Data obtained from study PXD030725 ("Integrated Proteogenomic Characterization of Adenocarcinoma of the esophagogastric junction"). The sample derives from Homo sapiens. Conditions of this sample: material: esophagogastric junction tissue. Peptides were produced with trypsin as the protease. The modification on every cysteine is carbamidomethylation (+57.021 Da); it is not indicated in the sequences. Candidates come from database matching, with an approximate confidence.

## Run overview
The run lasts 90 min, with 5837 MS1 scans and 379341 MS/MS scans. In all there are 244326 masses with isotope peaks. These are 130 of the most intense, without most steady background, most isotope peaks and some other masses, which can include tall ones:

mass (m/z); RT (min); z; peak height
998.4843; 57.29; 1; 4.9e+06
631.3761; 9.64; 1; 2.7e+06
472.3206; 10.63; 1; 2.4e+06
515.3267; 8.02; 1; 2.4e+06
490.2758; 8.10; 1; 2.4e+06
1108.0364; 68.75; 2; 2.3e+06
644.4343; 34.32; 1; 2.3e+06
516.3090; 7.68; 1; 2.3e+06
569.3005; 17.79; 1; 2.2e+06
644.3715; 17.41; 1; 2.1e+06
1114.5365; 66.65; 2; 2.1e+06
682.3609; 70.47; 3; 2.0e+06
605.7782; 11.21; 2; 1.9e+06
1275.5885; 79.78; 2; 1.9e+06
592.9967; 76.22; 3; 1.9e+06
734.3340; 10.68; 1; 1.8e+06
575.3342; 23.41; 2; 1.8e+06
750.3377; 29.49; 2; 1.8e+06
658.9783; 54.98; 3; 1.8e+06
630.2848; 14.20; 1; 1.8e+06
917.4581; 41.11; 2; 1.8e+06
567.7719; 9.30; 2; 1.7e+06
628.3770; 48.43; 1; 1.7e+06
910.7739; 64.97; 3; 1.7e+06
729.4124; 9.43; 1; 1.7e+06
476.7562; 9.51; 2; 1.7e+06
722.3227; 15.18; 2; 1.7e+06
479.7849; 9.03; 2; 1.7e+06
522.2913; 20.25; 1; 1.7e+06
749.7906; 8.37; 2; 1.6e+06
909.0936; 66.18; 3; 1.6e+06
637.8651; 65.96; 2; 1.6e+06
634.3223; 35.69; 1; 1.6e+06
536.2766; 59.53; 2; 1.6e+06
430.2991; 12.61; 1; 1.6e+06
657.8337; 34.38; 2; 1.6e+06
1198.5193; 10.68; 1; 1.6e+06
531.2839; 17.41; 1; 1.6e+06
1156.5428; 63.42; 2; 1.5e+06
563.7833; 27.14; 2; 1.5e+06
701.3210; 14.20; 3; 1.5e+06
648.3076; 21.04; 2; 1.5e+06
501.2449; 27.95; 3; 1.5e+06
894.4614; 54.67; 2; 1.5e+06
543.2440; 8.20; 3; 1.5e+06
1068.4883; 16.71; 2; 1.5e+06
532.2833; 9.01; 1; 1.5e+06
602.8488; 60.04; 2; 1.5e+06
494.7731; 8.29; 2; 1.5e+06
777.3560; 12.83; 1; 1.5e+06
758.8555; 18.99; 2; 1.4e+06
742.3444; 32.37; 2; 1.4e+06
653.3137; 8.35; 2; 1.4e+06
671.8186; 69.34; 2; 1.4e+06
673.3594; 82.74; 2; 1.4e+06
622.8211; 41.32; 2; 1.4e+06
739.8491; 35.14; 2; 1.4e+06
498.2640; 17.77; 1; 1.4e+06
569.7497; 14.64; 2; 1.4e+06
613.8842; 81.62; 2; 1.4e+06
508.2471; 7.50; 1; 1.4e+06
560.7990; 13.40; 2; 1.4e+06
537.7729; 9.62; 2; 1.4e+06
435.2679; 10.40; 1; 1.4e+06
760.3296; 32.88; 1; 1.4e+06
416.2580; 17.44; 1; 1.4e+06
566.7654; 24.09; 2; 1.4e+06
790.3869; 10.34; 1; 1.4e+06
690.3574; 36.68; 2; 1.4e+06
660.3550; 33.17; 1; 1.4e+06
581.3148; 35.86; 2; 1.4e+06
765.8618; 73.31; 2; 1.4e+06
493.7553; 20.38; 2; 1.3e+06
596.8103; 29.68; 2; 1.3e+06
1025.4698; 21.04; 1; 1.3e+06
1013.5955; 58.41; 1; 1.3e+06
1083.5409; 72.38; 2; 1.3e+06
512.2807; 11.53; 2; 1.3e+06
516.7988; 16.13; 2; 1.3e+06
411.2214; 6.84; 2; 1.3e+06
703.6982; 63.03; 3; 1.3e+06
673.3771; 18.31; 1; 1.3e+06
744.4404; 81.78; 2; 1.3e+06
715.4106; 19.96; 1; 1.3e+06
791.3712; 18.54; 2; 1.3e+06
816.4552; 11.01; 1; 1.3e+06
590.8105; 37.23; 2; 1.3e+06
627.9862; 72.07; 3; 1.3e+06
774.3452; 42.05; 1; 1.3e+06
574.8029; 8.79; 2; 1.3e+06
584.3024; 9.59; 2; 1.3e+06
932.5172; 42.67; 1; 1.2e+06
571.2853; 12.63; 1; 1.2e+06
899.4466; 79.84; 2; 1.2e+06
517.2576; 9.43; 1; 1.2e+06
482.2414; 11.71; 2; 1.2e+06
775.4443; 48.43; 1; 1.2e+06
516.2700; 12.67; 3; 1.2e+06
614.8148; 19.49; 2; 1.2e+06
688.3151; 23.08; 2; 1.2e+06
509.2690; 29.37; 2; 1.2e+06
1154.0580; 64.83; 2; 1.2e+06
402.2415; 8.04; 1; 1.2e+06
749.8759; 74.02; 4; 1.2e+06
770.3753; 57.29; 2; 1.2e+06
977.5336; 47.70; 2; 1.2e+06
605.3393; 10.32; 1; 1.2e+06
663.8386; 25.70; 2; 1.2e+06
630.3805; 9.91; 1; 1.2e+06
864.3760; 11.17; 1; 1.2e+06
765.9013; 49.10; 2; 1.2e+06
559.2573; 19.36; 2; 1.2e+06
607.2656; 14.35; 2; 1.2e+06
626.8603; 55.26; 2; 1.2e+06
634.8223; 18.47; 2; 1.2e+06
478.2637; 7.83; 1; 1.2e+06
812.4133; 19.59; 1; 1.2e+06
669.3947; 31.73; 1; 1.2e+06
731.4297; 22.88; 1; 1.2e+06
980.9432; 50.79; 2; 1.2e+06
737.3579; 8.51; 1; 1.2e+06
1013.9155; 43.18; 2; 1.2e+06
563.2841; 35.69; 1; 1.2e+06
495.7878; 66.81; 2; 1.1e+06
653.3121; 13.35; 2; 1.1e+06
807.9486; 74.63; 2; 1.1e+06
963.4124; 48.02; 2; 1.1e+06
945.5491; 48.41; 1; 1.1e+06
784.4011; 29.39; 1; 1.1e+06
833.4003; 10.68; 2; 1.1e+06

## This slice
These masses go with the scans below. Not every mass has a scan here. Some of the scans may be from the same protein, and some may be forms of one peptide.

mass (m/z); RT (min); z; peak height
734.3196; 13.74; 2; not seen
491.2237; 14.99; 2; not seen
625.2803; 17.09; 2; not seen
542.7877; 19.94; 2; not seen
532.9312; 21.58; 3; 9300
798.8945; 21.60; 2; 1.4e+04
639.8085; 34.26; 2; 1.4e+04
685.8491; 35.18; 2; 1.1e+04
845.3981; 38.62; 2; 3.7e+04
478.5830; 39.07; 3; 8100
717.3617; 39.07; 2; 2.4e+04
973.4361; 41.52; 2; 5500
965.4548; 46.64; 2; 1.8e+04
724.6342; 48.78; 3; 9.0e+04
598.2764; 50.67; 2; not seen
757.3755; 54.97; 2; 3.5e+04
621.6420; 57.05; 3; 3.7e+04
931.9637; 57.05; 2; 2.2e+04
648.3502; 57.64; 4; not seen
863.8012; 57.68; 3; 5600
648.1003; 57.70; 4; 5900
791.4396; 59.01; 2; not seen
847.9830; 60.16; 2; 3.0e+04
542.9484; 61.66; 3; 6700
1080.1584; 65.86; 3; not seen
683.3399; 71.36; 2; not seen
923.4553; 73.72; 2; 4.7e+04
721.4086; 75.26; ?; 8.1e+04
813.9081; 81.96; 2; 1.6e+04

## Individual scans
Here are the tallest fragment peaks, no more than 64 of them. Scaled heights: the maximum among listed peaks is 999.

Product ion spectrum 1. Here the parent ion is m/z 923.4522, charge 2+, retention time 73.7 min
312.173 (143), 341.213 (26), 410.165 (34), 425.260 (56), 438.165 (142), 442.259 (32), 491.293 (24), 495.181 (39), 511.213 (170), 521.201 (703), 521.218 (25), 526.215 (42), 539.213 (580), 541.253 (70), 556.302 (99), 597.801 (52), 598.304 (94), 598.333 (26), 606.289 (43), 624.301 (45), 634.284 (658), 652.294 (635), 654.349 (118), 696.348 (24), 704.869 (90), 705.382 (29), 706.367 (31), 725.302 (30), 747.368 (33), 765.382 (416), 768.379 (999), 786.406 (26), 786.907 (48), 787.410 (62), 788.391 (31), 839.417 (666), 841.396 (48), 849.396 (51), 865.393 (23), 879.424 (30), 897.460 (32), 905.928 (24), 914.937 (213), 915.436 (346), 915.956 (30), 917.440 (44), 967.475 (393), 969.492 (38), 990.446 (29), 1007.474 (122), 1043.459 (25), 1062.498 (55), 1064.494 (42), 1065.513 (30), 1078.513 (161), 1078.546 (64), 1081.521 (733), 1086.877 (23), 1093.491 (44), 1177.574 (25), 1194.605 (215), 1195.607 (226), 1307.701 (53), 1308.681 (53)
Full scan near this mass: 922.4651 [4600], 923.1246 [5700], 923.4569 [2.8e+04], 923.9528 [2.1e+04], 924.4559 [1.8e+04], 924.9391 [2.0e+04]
Peak identities:
  312.17 y_2 +HR
  425.26 y_3 +L
  556.30 y_4 +M
  768.38 y_6 +PD
  839.42 y_7 +A
  967.48 y_8 +Q
  1081.52 y_9 +N
  1194.61 y_10 +L
  597.80 y_10^2+
  1307.70 y_11 +L
  654.35 y_11^2+
  704.87 y_12^2+ +T
  786.41 y_13^2+ +Y
  438.17 b_3 +[Gln->pyro-Glu]-QYY
  539.21 b_4 +T
  652.29 b_5 +L
  765.38 b_6 +L
  879.42 b_7 +N
  1007.47 b_8 +Q
  1078.51 b_9 +A
  1064.49 y_9-NH3
  1177.57 y_10-NH3
  696.35 y_12-NH3^2+
  521.20 b_4-H2O
  634.28 b_5-H2O
  747.37 b_6-H2O
  990.45 b_8-NH3
  410.17 a_3
  624.30 a_5
  914.94 parent-NH3^2+
  786.91 y_13^2+ 13C
  787.41 y_13^2+ 13C2
  915.44 parent-NH3^2+ 13C
  1195.61 y_10 13C
Top candidate: [Gln->pyro-Glu]-QYYTLLNQAPDMLHR
Conf.: 0.99

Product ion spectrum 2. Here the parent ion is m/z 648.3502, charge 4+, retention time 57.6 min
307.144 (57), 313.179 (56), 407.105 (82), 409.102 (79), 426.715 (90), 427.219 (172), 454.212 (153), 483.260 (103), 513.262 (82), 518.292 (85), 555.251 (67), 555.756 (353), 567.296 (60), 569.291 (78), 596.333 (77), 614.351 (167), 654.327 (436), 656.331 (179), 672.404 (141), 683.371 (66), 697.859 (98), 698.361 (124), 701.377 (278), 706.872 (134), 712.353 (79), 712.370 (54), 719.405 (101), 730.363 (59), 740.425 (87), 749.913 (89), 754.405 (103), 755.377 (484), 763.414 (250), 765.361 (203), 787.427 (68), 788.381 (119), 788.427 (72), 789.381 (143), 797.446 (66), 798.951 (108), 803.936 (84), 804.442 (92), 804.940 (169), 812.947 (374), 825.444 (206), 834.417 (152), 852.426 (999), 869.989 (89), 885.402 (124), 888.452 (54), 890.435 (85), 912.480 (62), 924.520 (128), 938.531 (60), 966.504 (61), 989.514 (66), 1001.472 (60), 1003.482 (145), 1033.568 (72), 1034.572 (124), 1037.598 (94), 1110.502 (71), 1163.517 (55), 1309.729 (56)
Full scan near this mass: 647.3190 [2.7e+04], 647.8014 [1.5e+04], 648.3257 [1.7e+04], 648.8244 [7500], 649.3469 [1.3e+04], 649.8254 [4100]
Peak identities:
  307.14 y_2 +CK
  454.21 y_3 +F
  567.30 y_4 +L
  654.33 y_5 +S
  755.38 y_6 +T
  852.43 y_7 +P
  426.72 y_7^2+
  483.26 y_8^2+ +I
  614.35 b_6
  701.38 b_7 +S
  706.87 b_14^2+
  763.41 b_15^2+ +L
  812.95 b_16^2+ +V
  834.42 y_7-H2O
  596.33 b_6-H2O
  683.37 b_7-H2O
  697.86 b_14-H2O^2+
  698.36 b_14-NH3^2+
  754.41 b_15-H2O^2+
  803.94 b_16-H2O^2+
  804.44 b_16-NH3^2+
  569.29 int. PSLSPS
  427.22 y_7^2+ 13C
  804.94 b_16-NH3^2+ 13C
Top candidate: STKPSLSPSKPQSSLVIPTSLFCK isolated at M+1
Conf.: 0.90

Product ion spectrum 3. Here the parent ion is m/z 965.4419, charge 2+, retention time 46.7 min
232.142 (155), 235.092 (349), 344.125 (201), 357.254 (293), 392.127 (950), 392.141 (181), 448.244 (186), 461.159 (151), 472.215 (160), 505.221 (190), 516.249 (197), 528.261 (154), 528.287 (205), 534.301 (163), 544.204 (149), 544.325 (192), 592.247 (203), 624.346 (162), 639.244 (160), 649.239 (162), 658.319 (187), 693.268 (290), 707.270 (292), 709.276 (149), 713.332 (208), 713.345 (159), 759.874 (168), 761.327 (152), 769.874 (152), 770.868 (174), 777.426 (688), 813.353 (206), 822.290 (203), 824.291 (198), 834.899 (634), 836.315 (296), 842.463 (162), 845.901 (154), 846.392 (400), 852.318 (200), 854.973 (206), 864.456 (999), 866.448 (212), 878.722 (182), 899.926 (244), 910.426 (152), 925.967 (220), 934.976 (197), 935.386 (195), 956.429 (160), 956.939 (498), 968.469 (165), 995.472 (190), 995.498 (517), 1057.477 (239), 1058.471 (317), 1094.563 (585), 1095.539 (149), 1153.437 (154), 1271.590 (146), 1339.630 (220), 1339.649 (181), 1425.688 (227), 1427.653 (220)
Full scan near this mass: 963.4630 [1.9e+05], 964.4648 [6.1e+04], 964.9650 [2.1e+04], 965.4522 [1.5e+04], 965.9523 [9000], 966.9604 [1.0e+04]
Peak identities:
  357.25 y_3 +PIK
  777.43 y_7
  864.46 y_8 +S
  995.50 y_9 +M
  1094.56 y_10 +V
  1425.69 y_13 +SDE
  713.33 y_13^2+
  769.87 y_14^2+ +L
  899.93 y_16^2+ +ME
  392.13 b_3 +MME
  505.22 b_4 +L
  592.25 b_5 +S
  707.27 b_6 +D
  836.32 b_7 +E
  935.39 b_8 +V
  1153.44 b_10 +MS
  235.09 a_2
  956.43 parent-H2O^2+
  956.94 parent-NH3^2+
Top candidate: MMELSDEVMSPHGEPIK
Conf.: 0.99

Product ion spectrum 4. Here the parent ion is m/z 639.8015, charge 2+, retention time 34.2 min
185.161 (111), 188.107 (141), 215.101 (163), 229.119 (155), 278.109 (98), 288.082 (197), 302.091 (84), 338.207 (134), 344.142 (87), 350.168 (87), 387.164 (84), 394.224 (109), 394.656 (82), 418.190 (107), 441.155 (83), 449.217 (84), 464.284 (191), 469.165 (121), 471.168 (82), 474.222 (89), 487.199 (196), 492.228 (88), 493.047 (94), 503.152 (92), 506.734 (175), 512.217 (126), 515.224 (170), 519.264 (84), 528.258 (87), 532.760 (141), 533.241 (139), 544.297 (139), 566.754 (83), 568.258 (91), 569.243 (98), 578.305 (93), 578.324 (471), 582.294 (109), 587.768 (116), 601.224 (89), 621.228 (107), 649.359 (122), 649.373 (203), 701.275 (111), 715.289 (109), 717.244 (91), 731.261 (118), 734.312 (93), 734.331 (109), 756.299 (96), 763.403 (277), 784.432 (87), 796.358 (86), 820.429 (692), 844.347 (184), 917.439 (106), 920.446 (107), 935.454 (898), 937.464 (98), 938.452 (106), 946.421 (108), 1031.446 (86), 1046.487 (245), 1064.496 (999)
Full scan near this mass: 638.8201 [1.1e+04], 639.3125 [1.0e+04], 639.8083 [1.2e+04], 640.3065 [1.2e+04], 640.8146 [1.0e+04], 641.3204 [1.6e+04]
Peak identities:
  464.28 y_4
  578.32 y_5 +N
  649.37 y_6 +A
  763.40 y_7 +N
  820.43 y_8 +G
  935.45 y_9 +D
  1064.50 y_10 +E
  532.76 y_10^2+
  582.29 y_11^2+ +V
  215.10 b_2 +DV
  344.14 b_3 +E
  701.28 b_7
  917.44 y_9-H2O
  1046.49 y_10-H2O
  441.16 b_4-H2O
  229.12 int. VE
Top candidate: DVEDGNANFLGK
Conf.: 0.99

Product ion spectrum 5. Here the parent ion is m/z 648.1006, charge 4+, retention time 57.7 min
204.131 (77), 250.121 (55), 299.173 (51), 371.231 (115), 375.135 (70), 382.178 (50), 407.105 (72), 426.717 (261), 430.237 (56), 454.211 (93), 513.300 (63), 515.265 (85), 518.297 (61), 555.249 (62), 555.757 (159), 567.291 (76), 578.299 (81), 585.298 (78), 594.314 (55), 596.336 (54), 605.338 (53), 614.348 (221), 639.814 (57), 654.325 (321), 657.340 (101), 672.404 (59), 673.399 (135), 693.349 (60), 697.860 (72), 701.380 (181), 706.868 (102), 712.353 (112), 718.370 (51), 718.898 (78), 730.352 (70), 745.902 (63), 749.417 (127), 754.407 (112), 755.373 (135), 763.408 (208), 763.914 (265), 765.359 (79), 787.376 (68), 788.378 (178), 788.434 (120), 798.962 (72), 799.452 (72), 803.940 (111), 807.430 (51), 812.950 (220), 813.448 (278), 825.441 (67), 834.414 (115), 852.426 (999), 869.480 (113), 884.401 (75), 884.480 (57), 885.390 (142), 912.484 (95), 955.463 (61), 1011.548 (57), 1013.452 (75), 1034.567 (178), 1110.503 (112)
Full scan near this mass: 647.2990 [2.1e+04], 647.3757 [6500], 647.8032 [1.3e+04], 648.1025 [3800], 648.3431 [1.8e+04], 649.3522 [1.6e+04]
Peak identities:
  454.21 y_3 +FCK
  567.29 y_4 +L
  654.33 y_5 +S
  755.37 y_6 +T
  852.43 y_7 +P
  426.72 y_7^2+
  614.35 b_6
  701.38 b_7 +S
  706.87 b_14^2+
  763.41 b_15^2+ +L
  812.95 b_16^2+ +V
  869.48 b_17^2+ +I
  834.41 y_7-H2O
  299.17 b_3-H2O
  596.34 b_6-H2O
  697.86 b_14-H2O^2+
  754.41 b_15-H2O^2+
  803.94 b_16-H2O^2+
  763.91 b_15^2+ 13C
  813.45 b_16^2+ 13C
Top candidate: STKPSLSPSKPQSSLVIPTSLFCK
Conf.: 0.90

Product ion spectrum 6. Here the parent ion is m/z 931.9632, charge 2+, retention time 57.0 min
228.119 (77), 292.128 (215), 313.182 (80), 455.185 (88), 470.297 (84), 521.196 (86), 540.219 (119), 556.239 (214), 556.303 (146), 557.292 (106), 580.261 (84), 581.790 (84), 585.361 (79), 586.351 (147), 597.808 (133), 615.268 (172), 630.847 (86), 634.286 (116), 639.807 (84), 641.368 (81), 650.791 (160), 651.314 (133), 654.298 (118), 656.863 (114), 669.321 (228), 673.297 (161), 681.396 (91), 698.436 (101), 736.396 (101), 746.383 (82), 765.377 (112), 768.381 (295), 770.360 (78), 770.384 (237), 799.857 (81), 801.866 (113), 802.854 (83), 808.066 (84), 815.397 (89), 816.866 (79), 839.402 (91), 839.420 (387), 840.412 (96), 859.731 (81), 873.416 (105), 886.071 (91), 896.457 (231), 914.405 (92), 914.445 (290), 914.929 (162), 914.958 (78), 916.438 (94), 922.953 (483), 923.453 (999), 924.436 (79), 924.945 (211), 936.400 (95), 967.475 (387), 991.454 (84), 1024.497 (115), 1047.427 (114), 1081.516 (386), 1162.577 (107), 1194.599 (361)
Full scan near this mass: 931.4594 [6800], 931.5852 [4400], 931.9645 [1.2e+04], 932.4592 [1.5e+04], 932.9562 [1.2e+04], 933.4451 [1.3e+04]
Compared with scan 1, this peptide measures about 17.02 Da heavier. The peaks in common include that scan's y_4, y_6, y_7, y_8, y_9, y_10 and y_10^2+. Moved by the same mass: that scan's b_3 to 455.19, b_4 to 556.24, b_5 to 669.32, b_7 to 896.46, b_8 to 1024.50.
Peak identities:
  556.30 y_4
  768.38 y_6 +PD
  839.42 y_7 +A
  967.48 y_8 +Q
  1081.52 y_9 +N
  1194.60 y_10 +L
  597.81 y_10^2+
  292.13 b_2 +QY
  455.19 b_3 +Y
  556.24 b_4 +T
  669.32 b_5 +L
  896.46 b_7 +LN
  1024.50 b_8 +Q
  654.30 y_5-NH3
  651.31 b_5-H2O
  765.38 b_6-NH3
  922.95 parent-H2O^2+
  923.45 parent-NH3^2+
Top candidate: QYYTLLNQAPDMLHR
Conf.: 0.99

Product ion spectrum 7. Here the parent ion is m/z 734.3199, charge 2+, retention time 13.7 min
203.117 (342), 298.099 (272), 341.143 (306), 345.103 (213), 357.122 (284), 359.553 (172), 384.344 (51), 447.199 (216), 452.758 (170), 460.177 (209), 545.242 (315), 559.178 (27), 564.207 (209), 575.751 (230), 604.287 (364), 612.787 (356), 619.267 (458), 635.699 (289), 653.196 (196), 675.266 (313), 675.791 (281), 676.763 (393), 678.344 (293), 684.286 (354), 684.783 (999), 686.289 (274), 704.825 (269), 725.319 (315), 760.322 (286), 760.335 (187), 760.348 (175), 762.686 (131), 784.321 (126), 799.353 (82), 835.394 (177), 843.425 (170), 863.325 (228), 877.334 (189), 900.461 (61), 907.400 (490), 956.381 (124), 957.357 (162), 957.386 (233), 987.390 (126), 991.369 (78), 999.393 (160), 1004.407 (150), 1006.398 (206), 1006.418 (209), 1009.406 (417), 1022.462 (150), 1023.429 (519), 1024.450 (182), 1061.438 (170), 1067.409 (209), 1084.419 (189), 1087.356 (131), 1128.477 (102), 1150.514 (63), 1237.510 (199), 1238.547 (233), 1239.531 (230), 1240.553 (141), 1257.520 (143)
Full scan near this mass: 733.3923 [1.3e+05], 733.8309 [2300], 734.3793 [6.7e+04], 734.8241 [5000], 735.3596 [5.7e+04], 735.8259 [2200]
Peak identities:
  545.24 y_4
  760.34 y_6 +TN
  907.40 y_7 +F
  1150.51 y_9 +QN[Deamidated]
  575.75 y_9^2+
  1237.51 y_10 +S
  619.27 y_10^2+
  684.78 y_11^2+ +M
  1004.41 y_8-H2O
  675.79 y_11-H2O^2+
  203.12 a_2
  725.32 parent-H2O^2+
Top candidate: VMSQN[Deamidated]FTNCHTK
Conf.: 0.65
Alternatives: VMSQ[Deamidated]NFTNCHTK (prob. 0.35)
The site of the modification is ambiguous.

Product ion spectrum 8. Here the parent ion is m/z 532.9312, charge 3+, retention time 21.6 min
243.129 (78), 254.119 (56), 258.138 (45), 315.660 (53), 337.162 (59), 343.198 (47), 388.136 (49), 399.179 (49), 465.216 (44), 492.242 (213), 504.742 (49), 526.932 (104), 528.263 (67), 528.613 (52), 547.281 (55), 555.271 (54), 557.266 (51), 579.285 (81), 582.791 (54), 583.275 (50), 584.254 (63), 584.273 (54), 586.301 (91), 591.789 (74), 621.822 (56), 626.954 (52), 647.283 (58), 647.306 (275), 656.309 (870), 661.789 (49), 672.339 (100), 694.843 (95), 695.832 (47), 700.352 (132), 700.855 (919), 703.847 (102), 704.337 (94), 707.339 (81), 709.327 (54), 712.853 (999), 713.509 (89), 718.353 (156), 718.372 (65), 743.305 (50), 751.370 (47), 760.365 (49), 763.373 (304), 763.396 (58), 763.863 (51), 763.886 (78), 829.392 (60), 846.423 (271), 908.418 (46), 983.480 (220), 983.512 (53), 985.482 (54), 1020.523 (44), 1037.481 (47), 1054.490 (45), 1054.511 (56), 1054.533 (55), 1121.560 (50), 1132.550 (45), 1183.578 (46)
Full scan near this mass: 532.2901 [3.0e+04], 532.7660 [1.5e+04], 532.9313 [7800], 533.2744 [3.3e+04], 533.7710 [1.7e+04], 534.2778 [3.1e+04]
Peak identities:
  718.35 y_6
  846.42 y_7 +Q
  983.48 y_8 +H
  492.24 y_8^2+
  1054.51 y_9 +A
  591.79 y_10^2+ +Q
  656.31 y_11^2+ +E
  712.85 y_12^2+ +L
  763.37 y_13^2+ +T
  751.37 b_7
  700.35 y_6-H2O
  829.39 y_7-NH3
  1037.48 y_9-NH3
  583.28 y_10-NH3^2+
  647.31 y_11-H2O^2+
  703.85 y_12-H2O^2+
  704.34 y_12-NH3^2+
  526.93 parent-H2O^3+
  337.16 int. QAH
  388.14 int. EEE
  465.22 int. QAHQ
Top candidate: ATLEQAHQALEEEK
Conf.: 0.99

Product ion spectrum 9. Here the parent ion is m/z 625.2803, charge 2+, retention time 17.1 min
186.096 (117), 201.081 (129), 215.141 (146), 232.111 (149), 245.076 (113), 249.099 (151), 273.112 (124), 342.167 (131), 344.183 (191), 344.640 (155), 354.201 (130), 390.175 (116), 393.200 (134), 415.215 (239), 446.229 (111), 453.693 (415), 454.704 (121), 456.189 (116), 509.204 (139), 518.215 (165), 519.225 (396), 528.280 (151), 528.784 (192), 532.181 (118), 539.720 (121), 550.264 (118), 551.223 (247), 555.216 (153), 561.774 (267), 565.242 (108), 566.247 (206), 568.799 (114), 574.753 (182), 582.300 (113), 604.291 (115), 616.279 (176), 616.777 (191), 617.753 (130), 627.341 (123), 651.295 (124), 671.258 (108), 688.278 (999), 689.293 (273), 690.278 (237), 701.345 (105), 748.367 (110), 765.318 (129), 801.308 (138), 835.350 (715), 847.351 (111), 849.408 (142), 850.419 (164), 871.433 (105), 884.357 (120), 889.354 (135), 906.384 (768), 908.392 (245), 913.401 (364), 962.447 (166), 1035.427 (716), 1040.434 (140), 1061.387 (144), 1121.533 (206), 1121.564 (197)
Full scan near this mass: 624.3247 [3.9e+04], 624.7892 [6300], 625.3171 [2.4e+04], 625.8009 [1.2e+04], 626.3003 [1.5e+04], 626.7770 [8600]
Peak identities:
  551.22 y_4
  688.28 y_5 +H
  344.64 y_5^2+
  835.35 y_6 +F
  906.38 y_7 +A
  453.69 y_7^2+
  1035.43 y_8 +E
  518.22 y_8^2+
  574.75 y_9^2+ +L
  215.14 b_2 +TL
  344.18 b_3 +E
  415.22 b_4 +A
  671.26 y_5-NH3
  889.35 y_7-NH3
  509.20 y_8-H2O^2+
  566.25 y_9-NH3^2+
  616.28 parent-H2O^2+
  616.78 parent-NH3^2+
Top candidate: TLEAFHDTCR
Conf.: 0.99

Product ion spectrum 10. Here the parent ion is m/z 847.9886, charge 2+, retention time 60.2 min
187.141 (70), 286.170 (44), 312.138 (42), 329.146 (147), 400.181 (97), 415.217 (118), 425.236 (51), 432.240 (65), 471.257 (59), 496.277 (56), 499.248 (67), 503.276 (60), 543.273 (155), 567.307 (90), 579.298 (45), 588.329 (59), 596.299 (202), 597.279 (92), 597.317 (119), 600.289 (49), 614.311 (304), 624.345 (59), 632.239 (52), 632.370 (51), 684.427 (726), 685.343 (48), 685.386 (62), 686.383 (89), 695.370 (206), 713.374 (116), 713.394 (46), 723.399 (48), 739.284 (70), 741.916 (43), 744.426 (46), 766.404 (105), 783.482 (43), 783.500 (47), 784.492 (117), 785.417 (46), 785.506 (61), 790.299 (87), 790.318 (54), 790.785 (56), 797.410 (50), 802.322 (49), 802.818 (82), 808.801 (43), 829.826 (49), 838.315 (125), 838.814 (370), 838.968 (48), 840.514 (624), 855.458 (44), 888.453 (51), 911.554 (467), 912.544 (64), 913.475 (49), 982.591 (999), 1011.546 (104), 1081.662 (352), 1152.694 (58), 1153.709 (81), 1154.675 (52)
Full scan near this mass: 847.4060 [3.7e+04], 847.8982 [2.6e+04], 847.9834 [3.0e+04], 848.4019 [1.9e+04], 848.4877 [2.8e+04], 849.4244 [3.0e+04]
Peak identities:
  684.43 y_6
  783.50 y_7 +V
  840.51 y_8 +G
  911.55 y_9 +A
  982.59 y_10 +A
  1081.66 y_11 +V
  1152.69 y_12 +A
  415.22 b_4
  543.27 b_5 +Q
  614.31 b_6 +A
  713.37 b_7 +V
  855.46 b_9 +AA
  1011.55 b_11 +GV
  632.37 y_13-NH3^2+
  596.30 b_6-H2O
  597.28 b_6-NH3
  695.37 b_7-H2O
  766.40 b_8-H2O
  187.14 a_2
  685.39 a_7
  838.97 parent-H2O^2+
  329.15 int. AEQ
  400.18 int. AEQA
  425.24 int. VPVE
Top candidate: TIAEQAVAAGVPVEVIK
Conf.: 0.99

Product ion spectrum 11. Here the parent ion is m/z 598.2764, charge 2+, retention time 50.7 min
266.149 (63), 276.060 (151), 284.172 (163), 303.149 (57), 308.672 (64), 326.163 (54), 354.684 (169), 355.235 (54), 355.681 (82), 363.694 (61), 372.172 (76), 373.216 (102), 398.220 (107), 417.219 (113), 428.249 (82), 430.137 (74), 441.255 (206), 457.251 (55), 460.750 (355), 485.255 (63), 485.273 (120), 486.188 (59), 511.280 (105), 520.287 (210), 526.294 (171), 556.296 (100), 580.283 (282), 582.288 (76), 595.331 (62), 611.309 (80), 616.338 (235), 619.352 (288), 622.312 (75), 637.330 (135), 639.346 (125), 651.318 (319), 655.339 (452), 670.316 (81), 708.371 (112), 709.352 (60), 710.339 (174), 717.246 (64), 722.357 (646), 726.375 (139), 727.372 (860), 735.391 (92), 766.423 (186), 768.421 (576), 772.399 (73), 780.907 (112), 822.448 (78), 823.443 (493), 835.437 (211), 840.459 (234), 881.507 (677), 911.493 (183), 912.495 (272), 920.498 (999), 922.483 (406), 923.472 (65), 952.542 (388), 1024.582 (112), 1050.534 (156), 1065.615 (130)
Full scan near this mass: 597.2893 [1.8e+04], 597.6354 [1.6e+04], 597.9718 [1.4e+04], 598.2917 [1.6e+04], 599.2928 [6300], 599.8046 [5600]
Peak identities:
  373.22 y_3 +TPR
  520.29 y_4 +F
  619.35 y_5 +V
  766.42 y_6 +F
  823.44 y_7 +G
  920.50 y_8 +P
  460.75 y_8^2+
  276.06 b_2 +DC
  430.14 b_4 +PG
Top candidate: DCPGFVFTPR
Conf.: 0.99
Another precursor seems to contribute: KLDAGNQLALIEELHK/3 at m/z 598.00, with y_2 284.17, b_4 428.25, b_5 485.27, y_4 526.29, y_5 655.34, b_7 727.37, y_6 768.42, b_8 840.46, y_7 881.51, b_9 911.49, y_8 952.54

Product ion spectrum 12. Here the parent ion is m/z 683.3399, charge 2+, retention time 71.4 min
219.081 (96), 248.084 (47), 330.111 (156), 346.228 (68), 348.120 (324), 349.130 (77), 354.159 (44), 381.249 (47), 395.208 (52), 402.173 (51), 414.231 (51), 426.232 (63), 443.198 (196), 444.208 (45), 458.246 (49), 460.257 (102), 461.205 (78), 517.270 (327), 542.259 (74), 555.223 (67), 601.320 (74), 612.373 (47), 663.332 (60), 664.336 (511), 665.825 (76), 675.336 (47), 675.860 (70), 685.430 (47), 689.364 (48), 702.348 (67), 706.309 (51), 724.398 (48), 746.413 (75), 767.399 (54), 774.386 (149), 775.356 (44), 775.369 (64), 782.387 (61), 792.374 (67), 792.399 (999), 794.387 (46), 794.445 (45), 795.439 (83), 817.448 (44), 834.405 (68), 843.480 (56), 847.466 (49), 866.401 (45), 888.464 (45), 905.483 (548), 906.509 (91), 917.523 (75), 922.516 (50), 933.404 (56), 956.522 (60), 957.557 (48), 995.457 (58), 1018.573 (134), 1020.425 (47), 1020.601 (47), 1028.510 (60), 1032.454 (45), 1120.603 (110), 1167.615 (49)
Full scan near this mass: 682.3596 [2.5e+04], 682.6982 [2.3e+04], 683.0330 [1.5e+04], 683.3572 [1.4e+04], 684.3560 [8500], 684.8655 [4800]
Peak identities:
  460.26 y_4
  517.27 y_5 +G
  664.34 y_6 +F
  792.40 y_7 +Q
  905.48 y_8 +L
  1018.57 y_9 +I
  348.12 b_3 +DMT
  461.21 b_4 +I
  702.35 b_6 +LQ
  775.37 y_7-NH3
  888.46 y_8-NH3
  330.11 b_3-H2O
  443.20 b_4-H2O
  219.08 a_2
Top candidate: DMTILQFGN[Deamidated]GIR
Conf.: 0.90

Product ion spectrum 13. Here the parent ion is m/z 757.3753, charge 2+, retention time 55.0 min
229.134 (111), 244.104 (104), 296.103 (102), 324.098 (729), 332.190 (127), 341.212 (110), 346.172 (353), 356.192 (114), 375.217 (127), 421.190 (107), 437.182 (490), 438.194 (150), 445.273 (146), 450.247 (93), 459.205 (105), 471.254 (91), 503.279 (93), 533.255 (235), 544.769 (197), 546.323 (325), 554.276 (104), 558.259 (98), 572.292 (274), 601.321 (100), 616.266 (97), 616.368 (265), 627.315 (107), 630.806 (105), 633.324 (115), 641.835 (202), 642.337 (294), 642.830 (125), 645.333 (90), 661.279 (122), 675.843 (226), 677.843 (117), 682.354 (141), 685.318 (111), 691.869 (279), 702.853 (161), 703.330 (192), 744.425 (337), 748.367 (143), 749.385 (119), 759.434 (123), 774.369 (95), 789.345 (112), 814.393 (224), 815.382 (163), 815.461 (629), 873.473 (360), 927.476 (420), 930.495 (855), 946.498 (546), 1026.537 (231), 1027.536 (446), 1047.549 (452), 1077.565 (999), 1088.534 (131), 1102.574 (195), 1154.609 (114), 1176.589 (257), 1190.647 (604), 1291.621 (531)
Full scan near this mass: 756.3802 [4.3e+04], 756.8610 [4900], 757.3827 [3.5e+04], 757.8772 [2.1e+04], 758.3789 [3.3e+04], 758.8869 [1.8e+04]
Peak identities:
  332.19 y_3 +ANK
  445.27 y_4 +L
  546.32 y_5 +T
  759.43 y_7 +NV
  873.47 y_8 +N
  930.50 y_9 +G
  1077.57 y_10 +F
  1190.65 y_11 +L
  675.84 y_12^2+ +C
  324.10 b_2 +YC
  437.18 b_3 +L
  296.10 a_2
  748.37 parent-H2O^2+
  421.19 int. CLF
Top candidate: YCLFGNNVTLANK
Conf.: 0.99

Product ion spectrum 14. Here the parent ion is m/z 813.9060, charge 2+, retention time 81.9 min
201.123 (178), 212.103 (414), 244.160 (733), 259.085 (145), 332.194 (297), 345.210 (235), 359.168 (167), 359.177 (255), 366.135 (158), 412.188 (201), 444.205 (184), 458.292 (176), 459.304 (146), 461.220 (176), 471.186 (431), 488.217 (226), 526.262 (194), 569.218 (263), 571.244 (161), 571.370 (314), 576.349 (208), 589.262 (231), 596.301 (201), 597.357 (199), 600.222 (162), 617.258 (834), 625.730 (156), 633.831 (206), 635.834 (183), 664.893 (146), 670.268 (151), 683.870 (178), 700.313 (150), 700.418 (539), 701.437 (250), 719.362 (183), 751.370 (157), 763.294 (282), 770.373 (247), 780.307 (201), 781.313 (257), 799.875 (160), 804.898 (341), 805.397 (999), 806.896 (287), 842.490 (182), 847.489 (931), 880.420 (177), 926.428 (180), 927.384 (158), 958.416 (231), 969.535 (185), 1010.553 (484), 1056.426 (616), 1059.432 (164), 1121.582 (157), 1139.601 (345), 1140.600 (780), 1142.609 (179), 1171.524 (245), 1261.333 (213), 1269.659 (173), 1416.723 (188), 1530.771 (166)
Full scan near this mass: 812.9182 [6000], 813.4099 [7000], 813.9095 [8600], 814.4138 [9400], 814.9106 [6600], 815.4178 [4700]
Peak identities:
  345.21 y_3 +TPK
  458.29 y_4 +L
  571.37 y_5 +I
  700.42 y_6 +E
  847.49 y_7 +F
  1010.55 y_8 +Y
  1139.60 y_9 +E
  212.10 b_2 +PN
  359.17 b_3 +F
  488.22 b_4 +E
  617.26 b_5 +E
  780.31 b_6 +Y
  927.38 b_7 +F
  1056.43 b_8 +E
  1121.58 y_9-H2O
  471.19 b_4-NH3
  600.22 b_5-NH3
  763.29 b_6-NH3
  589.26 a_5
  804.90 parent-H2O^2+
  805.40 parent-NH3^2+
  569.22 int. FEEY
Top candidate: PNFEEYFEILTPK
Conf.: 0.99

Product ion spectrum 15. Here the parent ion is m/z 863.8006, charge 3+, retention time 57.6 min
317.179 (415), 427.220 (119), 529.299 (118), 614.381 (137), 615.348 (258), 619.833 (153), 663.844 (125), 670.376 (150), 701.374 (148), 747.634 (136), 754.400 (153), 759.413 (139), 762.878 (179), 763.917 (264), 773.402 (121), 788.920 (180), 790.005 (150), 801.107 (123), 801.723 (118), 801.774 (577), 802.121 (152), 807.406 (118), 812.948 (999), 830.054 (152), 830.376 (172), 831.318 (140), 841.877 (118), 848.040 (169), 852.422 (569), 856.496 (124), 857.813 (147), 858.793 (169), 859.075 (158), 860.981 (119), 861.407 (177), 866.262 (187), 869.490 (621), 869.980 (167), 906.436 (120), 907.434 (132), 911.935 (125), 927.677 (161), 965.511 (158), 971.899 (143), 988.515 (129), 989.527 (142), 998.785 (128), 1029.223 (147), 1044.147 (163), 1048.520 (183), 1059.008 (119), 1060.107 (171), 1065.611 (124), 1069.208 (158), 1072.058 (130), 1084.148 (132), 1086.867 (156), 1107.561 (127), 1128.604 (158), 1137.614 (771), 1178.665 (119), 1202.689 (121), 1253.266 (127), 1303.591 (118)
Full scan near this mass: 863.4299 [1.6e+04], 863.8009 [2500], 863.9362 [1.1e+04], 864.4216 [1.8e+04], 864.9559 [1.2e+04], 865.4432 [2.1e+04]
The same neutral mass as scan 5, at another charge and at about the same time. The peaks in common include scan 5's b_7, b_16^2+, b_17^2+ and y_7.
Peak identities:
  852.42 y_7
  965.51 y_8 +I
  788.92 y_14^2+
  988.52 y_18^2+
  801.11 y_22^3+
  317.18 b_3 +STK
  701.37 b_7
  619.83 b_12^2+
  812.95 b_16^2+
  869.49 b_17^2+ +I
  1128.60 y_21-NH3^2+
  754.40 b_15-H2O^2+
  860.98 b_17-NH3^2+
  857.81 parent-H2O^3+
Top candidate: STKPSLSPSKPQSSLVIPTSLFCK
Conf.: 0.90

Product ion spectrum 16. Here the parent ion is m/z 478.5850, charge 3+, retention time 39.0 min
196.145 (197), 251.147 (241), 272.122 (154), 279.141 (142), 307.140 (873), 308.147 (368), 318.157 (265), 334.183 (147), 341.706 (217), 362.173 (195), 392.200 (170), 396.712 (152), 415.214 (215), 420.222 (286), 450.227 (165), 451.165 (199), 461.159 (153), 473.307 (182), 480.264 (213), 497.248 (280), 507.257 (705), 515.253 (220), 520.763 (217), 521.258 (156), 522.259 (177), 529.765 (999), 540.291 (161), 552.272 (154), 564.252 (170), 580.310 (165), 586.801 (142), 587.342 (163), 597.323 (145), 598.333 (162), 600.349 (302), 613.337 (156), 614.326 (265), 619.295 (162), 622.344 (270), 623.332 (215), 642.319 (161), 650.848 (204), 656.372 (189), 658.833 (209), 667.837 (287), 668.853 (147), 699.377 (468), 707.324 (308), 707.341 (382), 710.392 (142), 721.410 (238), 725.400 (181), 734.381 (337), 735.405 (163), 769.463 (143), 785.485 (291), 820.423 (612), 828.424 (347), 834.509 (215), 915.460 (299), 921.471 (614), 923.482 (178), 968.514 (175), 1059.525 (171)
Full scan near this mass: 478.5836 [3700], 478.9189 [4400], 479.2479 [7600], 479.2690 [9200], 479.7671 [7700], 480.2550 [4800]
Peak identities:
  307.14 y_2 +CK
  420.22 y_3 +I
  507.26 y_4 +S
  707.34 y_6 +AE
  820.42 y_7 +L
  921.47 y_8 +T
  529.77 y_9^2+ +H
  667.84 y_11^2+ +YL
  614.33 b_5
  520.76 y_9-H2O^2+
  521.26 y_9-NH3^2+
  658.83 y_11-H2O^2+
  415.21 int. TLAE
Top candidate: VYLHTLAESICK
Conf.: 0.99

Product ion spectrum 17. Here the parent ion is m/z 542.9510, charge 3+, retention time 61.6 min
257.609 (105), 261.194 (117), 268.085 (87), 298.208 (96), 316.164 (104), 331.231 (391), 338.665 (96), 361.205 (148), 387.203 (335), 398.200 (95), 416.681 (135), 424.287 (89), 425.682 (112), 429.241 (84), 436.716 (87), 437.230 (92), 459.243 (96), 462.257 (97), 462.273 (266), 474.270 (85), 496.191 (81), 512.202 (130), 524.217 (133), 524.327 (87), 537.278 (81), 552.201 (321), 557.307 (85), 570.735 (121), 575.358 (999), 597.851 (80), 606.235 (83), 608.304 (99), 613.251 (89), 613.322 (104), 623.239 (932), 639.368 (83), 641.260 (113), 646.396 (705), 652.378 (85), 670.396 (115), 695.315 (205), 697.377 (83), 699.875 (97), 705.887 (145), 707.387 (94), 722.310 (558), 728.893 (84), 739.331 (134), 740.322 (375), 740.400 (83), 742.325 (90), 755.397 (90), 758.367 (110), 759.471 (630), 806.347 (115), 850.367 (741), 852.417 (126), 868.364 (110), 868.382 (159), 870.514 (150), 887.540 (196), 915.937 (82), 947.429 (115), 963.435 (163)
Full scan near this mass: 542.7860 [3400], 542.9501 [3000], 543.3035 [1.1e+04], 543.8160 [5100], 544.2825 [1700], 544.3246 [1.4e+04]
Peak identities:
  331.23 y_3 +ALK
  462.27 y_4 +M
  575.36 y_5 +L
  646.40 y_6 +A
  759.47 y_7 +I
  887.54 y_8 +Q
  597.85 y_11^2+ +HAV
  705.89 y_13^2+ +DT
  641.26 b_6
  740.32 b_7 +V
  868.38 b_8 +Q
  870.51 y_8-NH3
  639.37 y_12-H2O^2+
  697.38 y_13-NH3^2+
  740.40 y_14-H2O^2+
  552.20 b_5-H2O
  623.24 b_6-H2O
  722.31 b_7-H2O
  850.37 b_8-H2O
  425.68 b_8-H2O^2+
  963.44 b_9-H2O
  537.28 parent-NH3^3+
  387.20 int. ALMA
Top candidate: ESDTHAVQIALMALK
Conf.: 0.99

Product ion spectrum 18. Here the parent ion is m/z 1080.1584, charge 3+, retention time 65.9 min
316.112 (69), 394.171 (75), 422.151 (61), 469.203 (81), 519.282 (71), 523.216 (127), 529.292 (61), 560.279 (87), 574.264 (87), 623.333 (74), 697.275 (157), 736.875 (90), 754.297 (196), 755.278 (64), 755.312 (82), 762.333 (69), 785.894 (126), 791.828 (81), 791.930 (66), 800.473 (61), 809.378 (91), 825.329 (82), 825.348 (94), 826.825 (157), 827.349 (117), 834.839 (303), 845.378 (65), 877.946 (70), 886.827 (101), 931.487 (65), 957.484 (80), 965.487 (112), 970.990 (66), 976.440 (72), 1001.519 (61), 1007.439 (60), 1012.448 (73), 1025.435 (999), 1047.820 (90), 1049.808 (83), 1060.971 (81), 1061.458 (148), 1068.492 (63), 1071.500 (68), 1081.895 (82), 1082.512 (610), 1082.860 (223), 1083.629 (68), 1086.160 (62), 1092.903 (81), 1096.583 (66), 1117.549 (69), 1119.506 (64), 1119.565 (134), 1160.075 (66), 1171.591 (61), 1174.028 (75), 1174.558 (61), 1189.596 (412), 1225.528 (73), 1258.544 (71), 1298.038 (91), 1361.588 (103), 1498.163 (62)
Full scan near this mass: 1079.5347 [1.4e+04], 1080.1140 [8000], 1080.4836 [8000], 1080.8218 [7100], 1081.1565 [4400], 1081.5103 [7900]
Peak identities:
  394.17 y_3 +SCK
  523.22 y_4 +E
  697.28 y_6 +SS
  754.30 y_7 +G
  825.35 y_8 +A
  1025.44 y_10 +EA
  834.84 y_16^2+
  1060.97 y_21^2+
  1174.03 y_23^2+ +LL
  1189.60 b_11
  1171.59 b_11-H2O
Top candidate: ITGECPFSLLAPGQVPNESSEEAAGSSESCK
Conf.: 0.90

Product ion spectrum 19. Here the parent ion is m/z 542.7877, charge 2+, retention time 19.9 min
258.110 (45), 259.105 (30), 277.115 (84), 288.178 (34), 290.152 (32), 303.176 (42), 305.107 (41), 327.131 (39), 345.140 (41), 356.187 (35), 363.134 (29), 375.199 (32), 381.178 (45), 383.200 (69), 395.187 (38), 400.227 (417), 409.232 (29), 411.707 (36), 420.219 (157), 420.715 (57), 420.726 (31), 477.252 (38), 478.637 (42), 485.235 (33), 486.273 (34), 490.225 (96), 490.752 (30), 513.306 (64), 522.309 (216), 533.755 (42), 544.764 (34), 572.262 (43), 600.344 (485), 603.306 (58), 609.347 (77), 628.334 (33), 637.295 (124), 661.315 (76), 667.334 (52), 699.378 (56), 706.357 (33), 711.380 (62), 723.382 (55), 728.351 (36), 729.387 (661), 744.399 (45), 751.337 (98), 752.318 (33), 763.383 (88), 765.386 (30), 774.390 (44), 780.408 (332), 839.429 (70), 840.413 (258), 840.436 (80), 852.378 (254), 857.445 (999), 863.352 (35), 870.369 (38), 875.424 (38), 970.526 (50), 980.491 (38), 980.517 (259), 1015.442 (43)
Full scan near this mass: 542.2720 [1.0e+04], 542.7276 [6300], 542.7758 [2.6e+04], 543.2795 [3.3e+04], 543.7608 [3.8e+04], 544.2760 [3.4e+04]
Peak identities:
  303.18 y_2 +QR
  400.23 y_3 +P
  513.31 y_4 +L
  600.34 y_5 +S
  729.39 y_6 +E
  857.45 y_7 +Q
  970.53 y_8 +I
  356.19 b_3 +NIQ
  485.24 b_4 +E
  572.26 b_5 +S
  383.20 y_3-NH3
  711.38 y_6-H2O
  839.43 y_7-H2O
  840.41 y_7-NH3
  420.22 y_7-H2O^2+
  420.72 y_7-NH3^2+
  477.25 y_8-NH3^2+
  667.33 b_6-H2O
  765.39 b_7-NH3
  345.14 int. QES
Top candidate: NIQESLPQR
Conf.: 0.99

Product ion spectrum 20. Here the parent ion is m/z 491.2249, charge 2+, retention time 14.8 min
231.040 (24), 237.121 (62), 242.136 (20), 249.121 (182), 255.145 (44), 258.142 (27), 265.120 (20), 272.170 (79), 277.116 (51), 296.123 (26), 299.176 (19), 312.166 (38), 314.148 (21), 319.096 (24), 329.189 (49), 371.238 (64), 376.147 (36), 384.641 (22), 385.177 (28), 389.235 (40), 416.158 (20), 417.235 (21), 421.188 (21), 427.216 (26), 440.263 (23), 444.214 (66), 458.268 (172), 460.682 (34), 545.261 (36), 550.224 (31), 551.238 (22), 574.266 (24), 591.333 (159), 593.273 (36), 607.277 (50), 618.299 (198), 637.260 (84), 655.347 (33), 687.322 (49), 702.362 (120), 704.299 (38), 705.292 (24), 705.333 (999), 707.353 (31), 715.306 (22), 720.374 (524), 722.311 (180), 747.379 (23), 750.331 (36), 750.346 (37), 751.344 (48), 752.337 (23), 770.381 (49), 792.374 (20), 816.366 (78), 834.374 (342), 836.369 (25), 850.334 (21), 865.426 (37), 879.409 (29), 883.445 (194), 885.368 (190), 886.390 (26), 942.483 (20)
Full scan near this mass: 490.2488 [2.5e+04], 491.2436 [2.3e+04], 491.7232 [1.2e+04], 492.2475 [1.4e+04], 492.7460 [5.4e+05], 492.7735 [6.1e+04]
Peak identities:
  272.17 y_2 +PR
  371.24 y_3 +V
  458.27 y_4 +S
  618.30 y_5 +C
  705.33 y_6 +S
  834.37 y_7 +E
  277.12 b_2 +FE
  255.15 y_2-NH3
  440.26 y_4-H2O
  687.32 y_6-H2O
  816.37 y_7-H2O
  249.12 a_2
Top candidate: FESCSVPR
Conf.: 0.99

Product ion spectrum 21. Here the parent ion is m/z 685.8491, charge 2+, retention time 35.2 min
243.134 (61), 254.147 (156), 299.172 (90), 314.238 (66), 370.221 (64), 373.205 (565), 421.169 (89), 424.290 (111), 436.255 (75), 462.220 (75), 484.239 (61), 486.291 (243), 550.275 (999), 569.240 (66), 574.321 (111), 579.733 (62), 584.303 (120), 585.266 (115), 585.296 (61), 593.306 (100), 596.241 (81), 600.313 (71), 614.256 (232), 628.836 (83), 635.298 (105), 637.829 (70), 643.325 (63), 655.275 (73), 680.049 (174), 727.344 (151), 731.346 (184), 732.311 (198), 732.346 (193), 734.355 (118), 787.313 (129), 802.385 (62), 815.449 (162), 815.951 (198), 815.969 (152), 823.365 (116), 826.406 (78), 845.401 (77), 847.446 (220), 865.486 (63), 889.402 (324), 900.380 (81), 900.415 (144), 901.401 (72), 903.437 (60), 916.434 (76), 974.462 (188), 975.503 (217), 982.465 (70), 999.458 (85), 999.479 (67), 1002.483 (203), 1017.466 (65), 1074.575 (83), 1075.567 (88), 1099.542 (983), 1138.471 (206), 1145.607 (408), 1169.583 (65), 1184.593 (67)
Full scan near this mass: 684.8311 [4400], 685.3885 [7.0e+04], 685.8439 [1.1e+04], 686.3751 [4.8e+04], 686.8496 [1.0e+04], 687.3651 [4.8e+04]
Peak identities:
  373.21 y_3 +PEK
  486.29 y_4 +I
  889.40 y_7 +CQD
  1002.48 y_8 +I
  1099.54 y_9 +P
  550.28 y_9^2+
  254.15 b_3-H2O
  614.26 int. PICQD
  727.34 int. PICQDI
Top candidate: ATVPICQDIPEK
Conf.: 0.90
Another precursor seems to contribute: SVPLATAPMAEQR/2 at m/z 685.85, with y_6 731.35, y_7 802.39, y_8 903.44, y_9 974.46

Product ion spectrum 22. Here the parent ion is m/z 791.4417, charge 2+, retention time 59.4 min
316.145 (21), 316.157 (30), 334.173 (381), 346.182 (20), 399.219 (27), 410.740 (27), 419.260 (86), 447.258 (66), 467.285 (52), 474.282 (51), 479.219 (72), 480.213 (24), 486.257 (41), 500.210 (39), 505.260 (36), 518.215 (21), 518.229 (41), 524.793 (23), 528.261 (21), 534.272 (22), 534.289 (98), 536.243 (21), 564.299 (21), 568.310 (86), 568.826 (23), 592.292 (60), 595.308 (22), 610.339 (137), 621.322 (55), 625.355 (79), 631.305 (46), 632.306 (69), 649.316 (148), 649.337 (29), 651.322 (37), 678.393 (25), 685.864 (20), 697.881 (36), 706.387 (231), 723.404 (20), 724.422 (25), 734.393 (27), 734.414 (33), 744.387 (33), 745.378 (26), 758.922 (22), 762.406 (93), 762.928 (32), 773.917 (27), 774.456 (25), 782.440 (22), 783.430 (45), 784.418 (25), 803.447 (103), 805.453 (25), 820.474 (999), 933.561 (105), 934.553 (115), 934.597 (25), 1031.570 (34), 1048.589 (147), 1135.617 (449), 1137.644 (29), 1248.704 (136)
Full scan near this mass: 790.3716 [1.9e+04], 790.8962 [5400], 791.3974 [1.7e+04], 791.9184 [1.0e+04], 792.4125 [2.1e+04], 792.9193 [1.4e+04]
Peak identities:
  610.34 y_5
  820.47 y_7 +PI
  410.74 y_7^2+
  933.56 y_8 +I
  467.29 y_8^2+
  1048.59 y_9 +D
  524.79 y_9^2+
  1135.62 y_10 +S
  568.31 y_10^2+
  1248.70 y_11 +L
  706.39 y_12^2+ +Y
  762.93 y_13^2+ +L
  334.17 b_3 +GLY
  447.26 b_4 +L
  534.29 b_5 +S
  649.32 b_6 +D
  762.41 b_7 +I
  803.45 y_7-NH3
  1031.57 y_9-NH3
  697.88 y_12-NH3^2+
  631.31 b_6-H2O
  744.39 b_7-H2O
  621.32 a_6
  782.44 parent-H2O^2+
Top candidate: GLYLSDIPIHNALR
Conf.: 0.99

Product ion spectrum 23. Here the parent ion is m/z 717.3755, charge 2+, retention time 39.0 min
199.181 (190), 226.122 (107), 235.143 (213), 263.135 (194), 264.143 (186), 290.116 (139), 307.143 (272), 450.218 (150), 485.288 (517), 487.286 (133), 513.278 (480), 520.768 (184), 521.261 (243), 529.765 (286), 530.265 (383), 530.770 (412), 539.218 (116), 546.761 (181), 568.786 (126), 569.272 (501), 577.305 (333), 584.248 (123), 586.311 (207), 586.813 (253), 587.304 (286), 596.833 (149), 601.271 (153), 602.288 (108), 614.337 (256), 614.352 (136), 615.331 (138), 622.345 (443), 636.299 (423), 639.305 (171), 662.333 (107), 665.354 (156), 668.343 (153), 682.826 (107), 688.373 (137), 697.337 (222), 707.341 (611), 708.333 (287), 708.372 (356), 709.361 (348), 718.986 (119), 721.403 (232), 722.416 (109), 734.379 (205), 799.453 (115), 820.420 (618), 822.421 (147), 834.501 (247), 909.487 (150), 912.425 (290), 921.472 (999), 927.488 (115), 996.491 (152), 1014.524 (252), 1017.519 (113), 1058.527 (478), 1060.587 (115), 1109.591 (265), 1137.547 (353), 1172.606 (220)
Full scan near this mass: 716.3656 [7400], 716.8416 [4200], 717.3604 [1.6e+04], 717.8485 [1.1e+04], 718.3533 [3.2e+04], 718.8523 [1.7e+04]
Same neutral mass as scan 16, at another charge and at about the same time. The peaks in common include scan 16's b_5, y_2, y_6, y_7, y_8 and y_9^2+.
Peak identities:
  307.14 y_2 +CK
  636.30 y_5 +ESI
  707.34 y_6 +A
  820.42 y_7 +L
  921.47 y_8 +T
  1058.53 y_9 +H
  529.77 y_9^2+
  586.31 y_10^2+ +L
  263.14 b_2 +VY
  513.28 b_4 +LH
  614.34 b_5 +T
  927.49 b_8 +LAE
  1014.52 b_9 +S
  290.12 y_2-NH3
  520.77 y_9-H2O^2+
  521.26 y_9-NH3^2+
  577.31 y_10-H2O^2+
  909.49 b_8-H2O
  1109.59 b_10-H2O
  235.14 a_2
  485.29 a_4
  708.37 parent-H2O^2+
  586.81 y_10^2+ 13C
Top candidate: VYLHTLAESICK
Conf.: 0.99

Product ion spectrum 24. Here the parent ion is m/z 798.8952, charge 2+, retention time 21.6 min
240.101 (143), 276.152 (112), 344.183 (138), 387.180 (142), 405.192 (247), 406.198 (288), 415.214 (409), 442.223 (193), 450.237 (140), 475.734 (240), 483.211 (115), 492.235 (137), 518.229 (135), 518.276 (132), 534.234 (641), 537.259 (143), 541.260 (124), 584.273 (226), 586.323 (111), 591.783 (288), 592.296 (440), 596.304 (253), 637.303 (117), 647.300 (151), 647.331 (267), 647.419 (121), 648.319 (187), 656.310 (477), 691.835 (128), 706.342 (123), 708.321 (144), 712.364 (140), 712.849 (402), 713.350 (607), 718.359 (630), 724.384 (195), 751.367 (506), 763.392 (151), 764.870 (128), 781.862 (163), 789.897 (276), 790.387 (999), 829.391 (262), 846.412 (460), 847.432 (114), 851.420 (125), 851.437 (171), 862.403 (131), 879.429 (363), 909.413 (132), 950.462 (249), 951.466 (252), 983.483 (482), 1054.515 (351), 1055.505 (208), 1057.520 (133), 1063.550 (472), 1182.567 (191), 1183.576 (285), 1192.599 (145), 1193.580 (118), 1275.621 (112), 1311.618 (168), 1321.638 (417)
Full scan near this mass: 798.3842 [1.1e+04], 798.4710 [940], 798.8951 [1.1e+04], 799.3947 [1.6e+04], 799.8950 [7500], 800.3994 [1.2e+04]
Same neutral mass as scan 8, in a different charge state and at about the same time. Shared peaks include that scan's y_6, y_7, y_8, y_8^2+, y_9, y_10^2+, y_11^2+ and y_12^2+.
Peak identities:
  276.15 y_2 +EK
  405.19 y_3 +E
  534.23 y_4 +E
  647.33 y_5 +L
  718.36 y_6 +A
  846.41 y_7 +Q
  983.48 y_8 +H
  492.24 y_8^2+
  1054.52 y_9 +A
  1182.57 y_10 +Q
  591.78 y_10^2+
  1311.62 y_11 +E
  656.31 y_11^2+
  712.85 y_12^2+ +L
  763.39 y_13^2+ +T
  415.21 b_4
  751.37 b_7 +QAH
  879.43 b_8 +Q
  950.46 b_9 +A
  475.73 b_9^2+
  1063.55 b_10 +L
  1192.60 b_11 +E
  1321.64 b_12 +E
  387.18 y_3-H2O
  829.39 y_7-NH3
  647.30 y_11-H2O^2+
  596.30 b_6-H2O
  862.40 b_8-NH3
  789.90 parent-H2O^2+
  790.39 parent-NH3^2+
  442.22 int. LEQA
  713.35 y_12^2+ 13C
  951.47 b_9 13C
Top candidate: ATLEQAHQALEEEK
Conf.: 0.99

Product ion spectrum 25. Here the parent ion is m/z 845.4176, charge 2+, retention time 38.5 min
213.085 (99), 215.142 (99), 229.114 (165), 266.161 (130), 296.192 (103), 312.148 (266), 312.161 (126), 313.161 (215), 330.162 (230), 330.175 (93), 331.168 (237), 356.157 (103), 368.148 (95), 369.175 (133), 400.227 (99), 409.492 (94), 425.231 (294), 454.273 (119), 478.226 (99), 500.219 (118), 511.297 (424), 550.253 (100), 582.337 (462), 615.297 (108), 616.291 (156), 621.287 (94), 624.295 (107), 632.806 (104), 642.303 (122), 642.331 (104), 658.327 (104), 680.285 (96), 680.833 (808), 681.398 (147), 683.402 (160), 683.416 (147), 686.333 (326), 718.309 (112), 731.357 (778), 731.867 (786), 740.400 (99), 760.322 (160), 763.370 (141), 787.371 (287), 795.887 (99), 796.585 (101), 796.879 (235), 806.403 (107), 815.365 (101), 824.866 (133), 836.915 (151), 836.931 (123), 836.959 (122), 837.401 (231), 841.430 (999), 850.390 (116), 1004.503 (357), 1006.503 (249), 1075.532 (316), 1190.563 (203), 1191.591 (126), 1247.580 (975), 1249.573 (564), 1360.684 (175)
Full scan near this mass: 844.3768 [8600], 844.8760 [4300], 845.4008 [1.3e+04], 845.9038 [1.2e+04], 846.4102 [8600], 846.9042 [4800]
Peak identities:
  454.27 y_4
  511.30 y_5 +G
  582.34 y_6 +A
  681.40 y_7 +V
  841.43 y_8 +C
  1004.50 y_9 +Y
  1075.53 y_10 +A
  1190.56 y_11 +D
  1247.58 y_12 +G
  624.30 y_12^2+
  1360.68 y_13 +I
  680.83 y_13^2+
  731.36 y_14^2+ +T
  795.89 y_15^2+ +E
  229.11 b_2 +VE
  330.16 b_3 +T
  615.30 b_6 +IGD
  686.33 b_7 +A
  266.16 y_2-H2O
  787.37 y_15-NH3^2+
  312.16 b_3-H2O
  763.37 b_15-H2O^2+
  836.92 parent-NH3^2+
Top candidate: VETIGDAYCVAGGLHK
Conf.: 0.99

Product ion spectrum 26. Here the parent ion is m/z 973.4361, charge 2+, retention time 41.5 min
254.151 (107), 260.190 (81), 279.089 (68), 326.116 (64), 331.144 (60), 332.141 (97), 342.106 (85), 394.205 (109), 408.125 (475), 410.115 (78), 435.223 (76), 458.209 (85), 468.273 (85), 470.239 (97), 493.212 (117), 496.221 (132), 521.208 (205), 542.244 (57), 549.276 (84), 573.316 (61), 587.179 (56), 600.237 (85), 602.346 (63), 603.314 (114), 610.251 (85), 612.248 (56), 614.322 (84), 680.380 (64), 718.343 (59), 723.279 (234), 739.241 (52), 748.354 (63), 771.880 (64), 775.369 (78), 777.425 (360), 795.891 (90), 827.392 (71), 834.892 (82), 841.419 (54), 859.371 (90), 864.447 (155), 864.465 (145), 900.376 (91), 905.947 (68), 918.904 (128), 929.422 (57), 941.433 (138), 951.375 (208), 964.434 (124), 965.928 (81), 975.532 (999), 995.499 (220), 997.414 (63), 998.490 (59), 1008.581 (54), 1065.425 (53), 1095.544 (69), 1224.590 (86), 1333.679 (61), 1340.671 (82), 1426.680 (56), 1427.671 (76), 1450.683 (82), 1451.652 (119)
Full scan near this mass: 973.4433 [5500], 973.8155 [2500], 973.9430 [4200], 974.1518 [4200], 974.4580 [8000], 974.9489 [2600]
Against scan 3, the neutral mass is about 15.99 Da heavier. Recurring here: scan 3's y_7, y_8 and y_9. Moved by the same mass: that scan's b_3 to 408.13, b_4 to 521.21, b_8 to 951.38.
Peak identities:
  680.38 y_6
  777.43 y_7 +P
  864.47 y_8 +S
  995.50 y_9 +M
  279.09 b_2 +M[Oxidation]M
  408.13 b_3 +E
  521.21 b_4 +L
  723.28 b_6 +SD
  951.38 b_8 +EV
  900.38 b_16^2+
  468.27 y_4-H2O
  603.31 y_11-H2O^2+
  493.21 a_4
  964.43 parent-H2O^2+
Top candidate: M[Oxidation]MELSDEVMSPHGEPIK
Conf.: 0.55
Alternatives: MM[Oxidation]ELSDEVMSPHGEPIK (prob. 0.40)
The site of the modification is ambiguous.

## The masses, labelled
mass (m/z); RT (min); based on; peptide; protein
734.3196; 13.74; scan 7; VMSQN[Deamidated]FTNCHTK (site uncertain); G3BP1
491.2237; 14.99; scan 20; FESCSVPR; GUCY1A1
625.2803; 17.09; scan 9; TLEAFHDTCR; MED27
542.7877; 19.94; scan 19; NIQESLPQR; GUCY1A1
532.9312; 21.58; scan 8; ATLEQAHQALEEEK; GUCY1A1
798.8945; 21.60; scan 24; ATLEQAHQALEEEK; GUCY1A1
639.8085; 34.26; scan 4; DVEDGNANFLGK; GUCY1A1
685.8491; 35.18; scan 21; ATVPICQDIPEK; GUCY1A1
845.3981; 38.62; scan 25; VETIGDAYCVAGGLHK; GUCY1A1
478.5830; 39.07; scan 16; VYLHTLAESICK; GUCY1A1
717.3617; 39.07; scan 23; VYLHTLAESICK; GUCY1A1
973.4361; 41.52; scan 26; M[Oxidation]MELSDEVMSPHGEPIK (site uncertain); GUCY1A1
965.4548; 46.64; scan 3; MMELSDEVMSPHGEPIK; GUCY1A1
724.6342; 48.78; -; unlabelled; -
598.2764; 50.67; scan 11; DCPGFVFTPR; GUCY1A1
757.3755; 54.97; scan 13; YCLFGNNVTLANK; GUCY1A1
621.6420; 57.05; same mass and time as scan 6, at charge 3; QYYTLLNQAPDMLHR; G3BP1
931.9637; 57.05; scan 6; QYYTLLNQAPDMLHR; G3BP1
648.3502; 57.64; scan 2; STKPSLSPSKPQSSLVIPTSLFCK isolated at M+1; GUCY1A1
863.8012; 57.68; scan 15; STKPSLSPSKPQSSLVIPTSLFCK; GUCY1A1
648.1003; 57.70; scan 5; STKPSLSPSKPQSSLVIPTSLFCK; GUCY1A1
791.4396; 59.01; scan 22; GLYLSDIPIHNALR; GUCY1A1
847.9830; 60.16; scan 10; TIAEQAVAAGVPVEVIK; GUCY1A1
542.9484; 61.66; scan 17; ESDTHAVQIALMALK; GUCY1A1
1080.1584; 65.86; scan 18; ITGECPFSLLAPGQVPNESSEEAAGSSESCK; GUCY1A1
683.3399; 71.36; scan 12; DMTILQFGN[Deamidated]GIR; GUCY1A1
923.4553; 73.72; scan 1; [Gln->pyro-Glu]-QYYTLLNQAPDMLHR; G3BP1
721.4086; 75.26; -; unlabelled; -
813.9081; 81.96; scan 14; PNFEEYFEILTPK; GUCY1A1

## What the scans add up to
- Scans 1, 6 and 7: 2 peptides of Ras GTPase-activating protein-binding protein 1 (G3BP1, Q13283). These scans cover residues 18-32 and 65-76 of its 466 residues.
- Scans 2, 3, 4, 5, 8, 10, 11, 12, 13, 14, 15, 16, 17, 18, 19, 20, 21, 22, 23, 24, 25 and 26: 17 peptides of Guanylate cyclase soluble subunit alpha-1 (GUCY1A1, Q02108). These scans cover residues 11-62, 69-80, 117-133, 261-284, 295-306, 318-330, 397-410, 434-447, 525-572, 594-614, 628-637 and 674-685 of its 690 residues.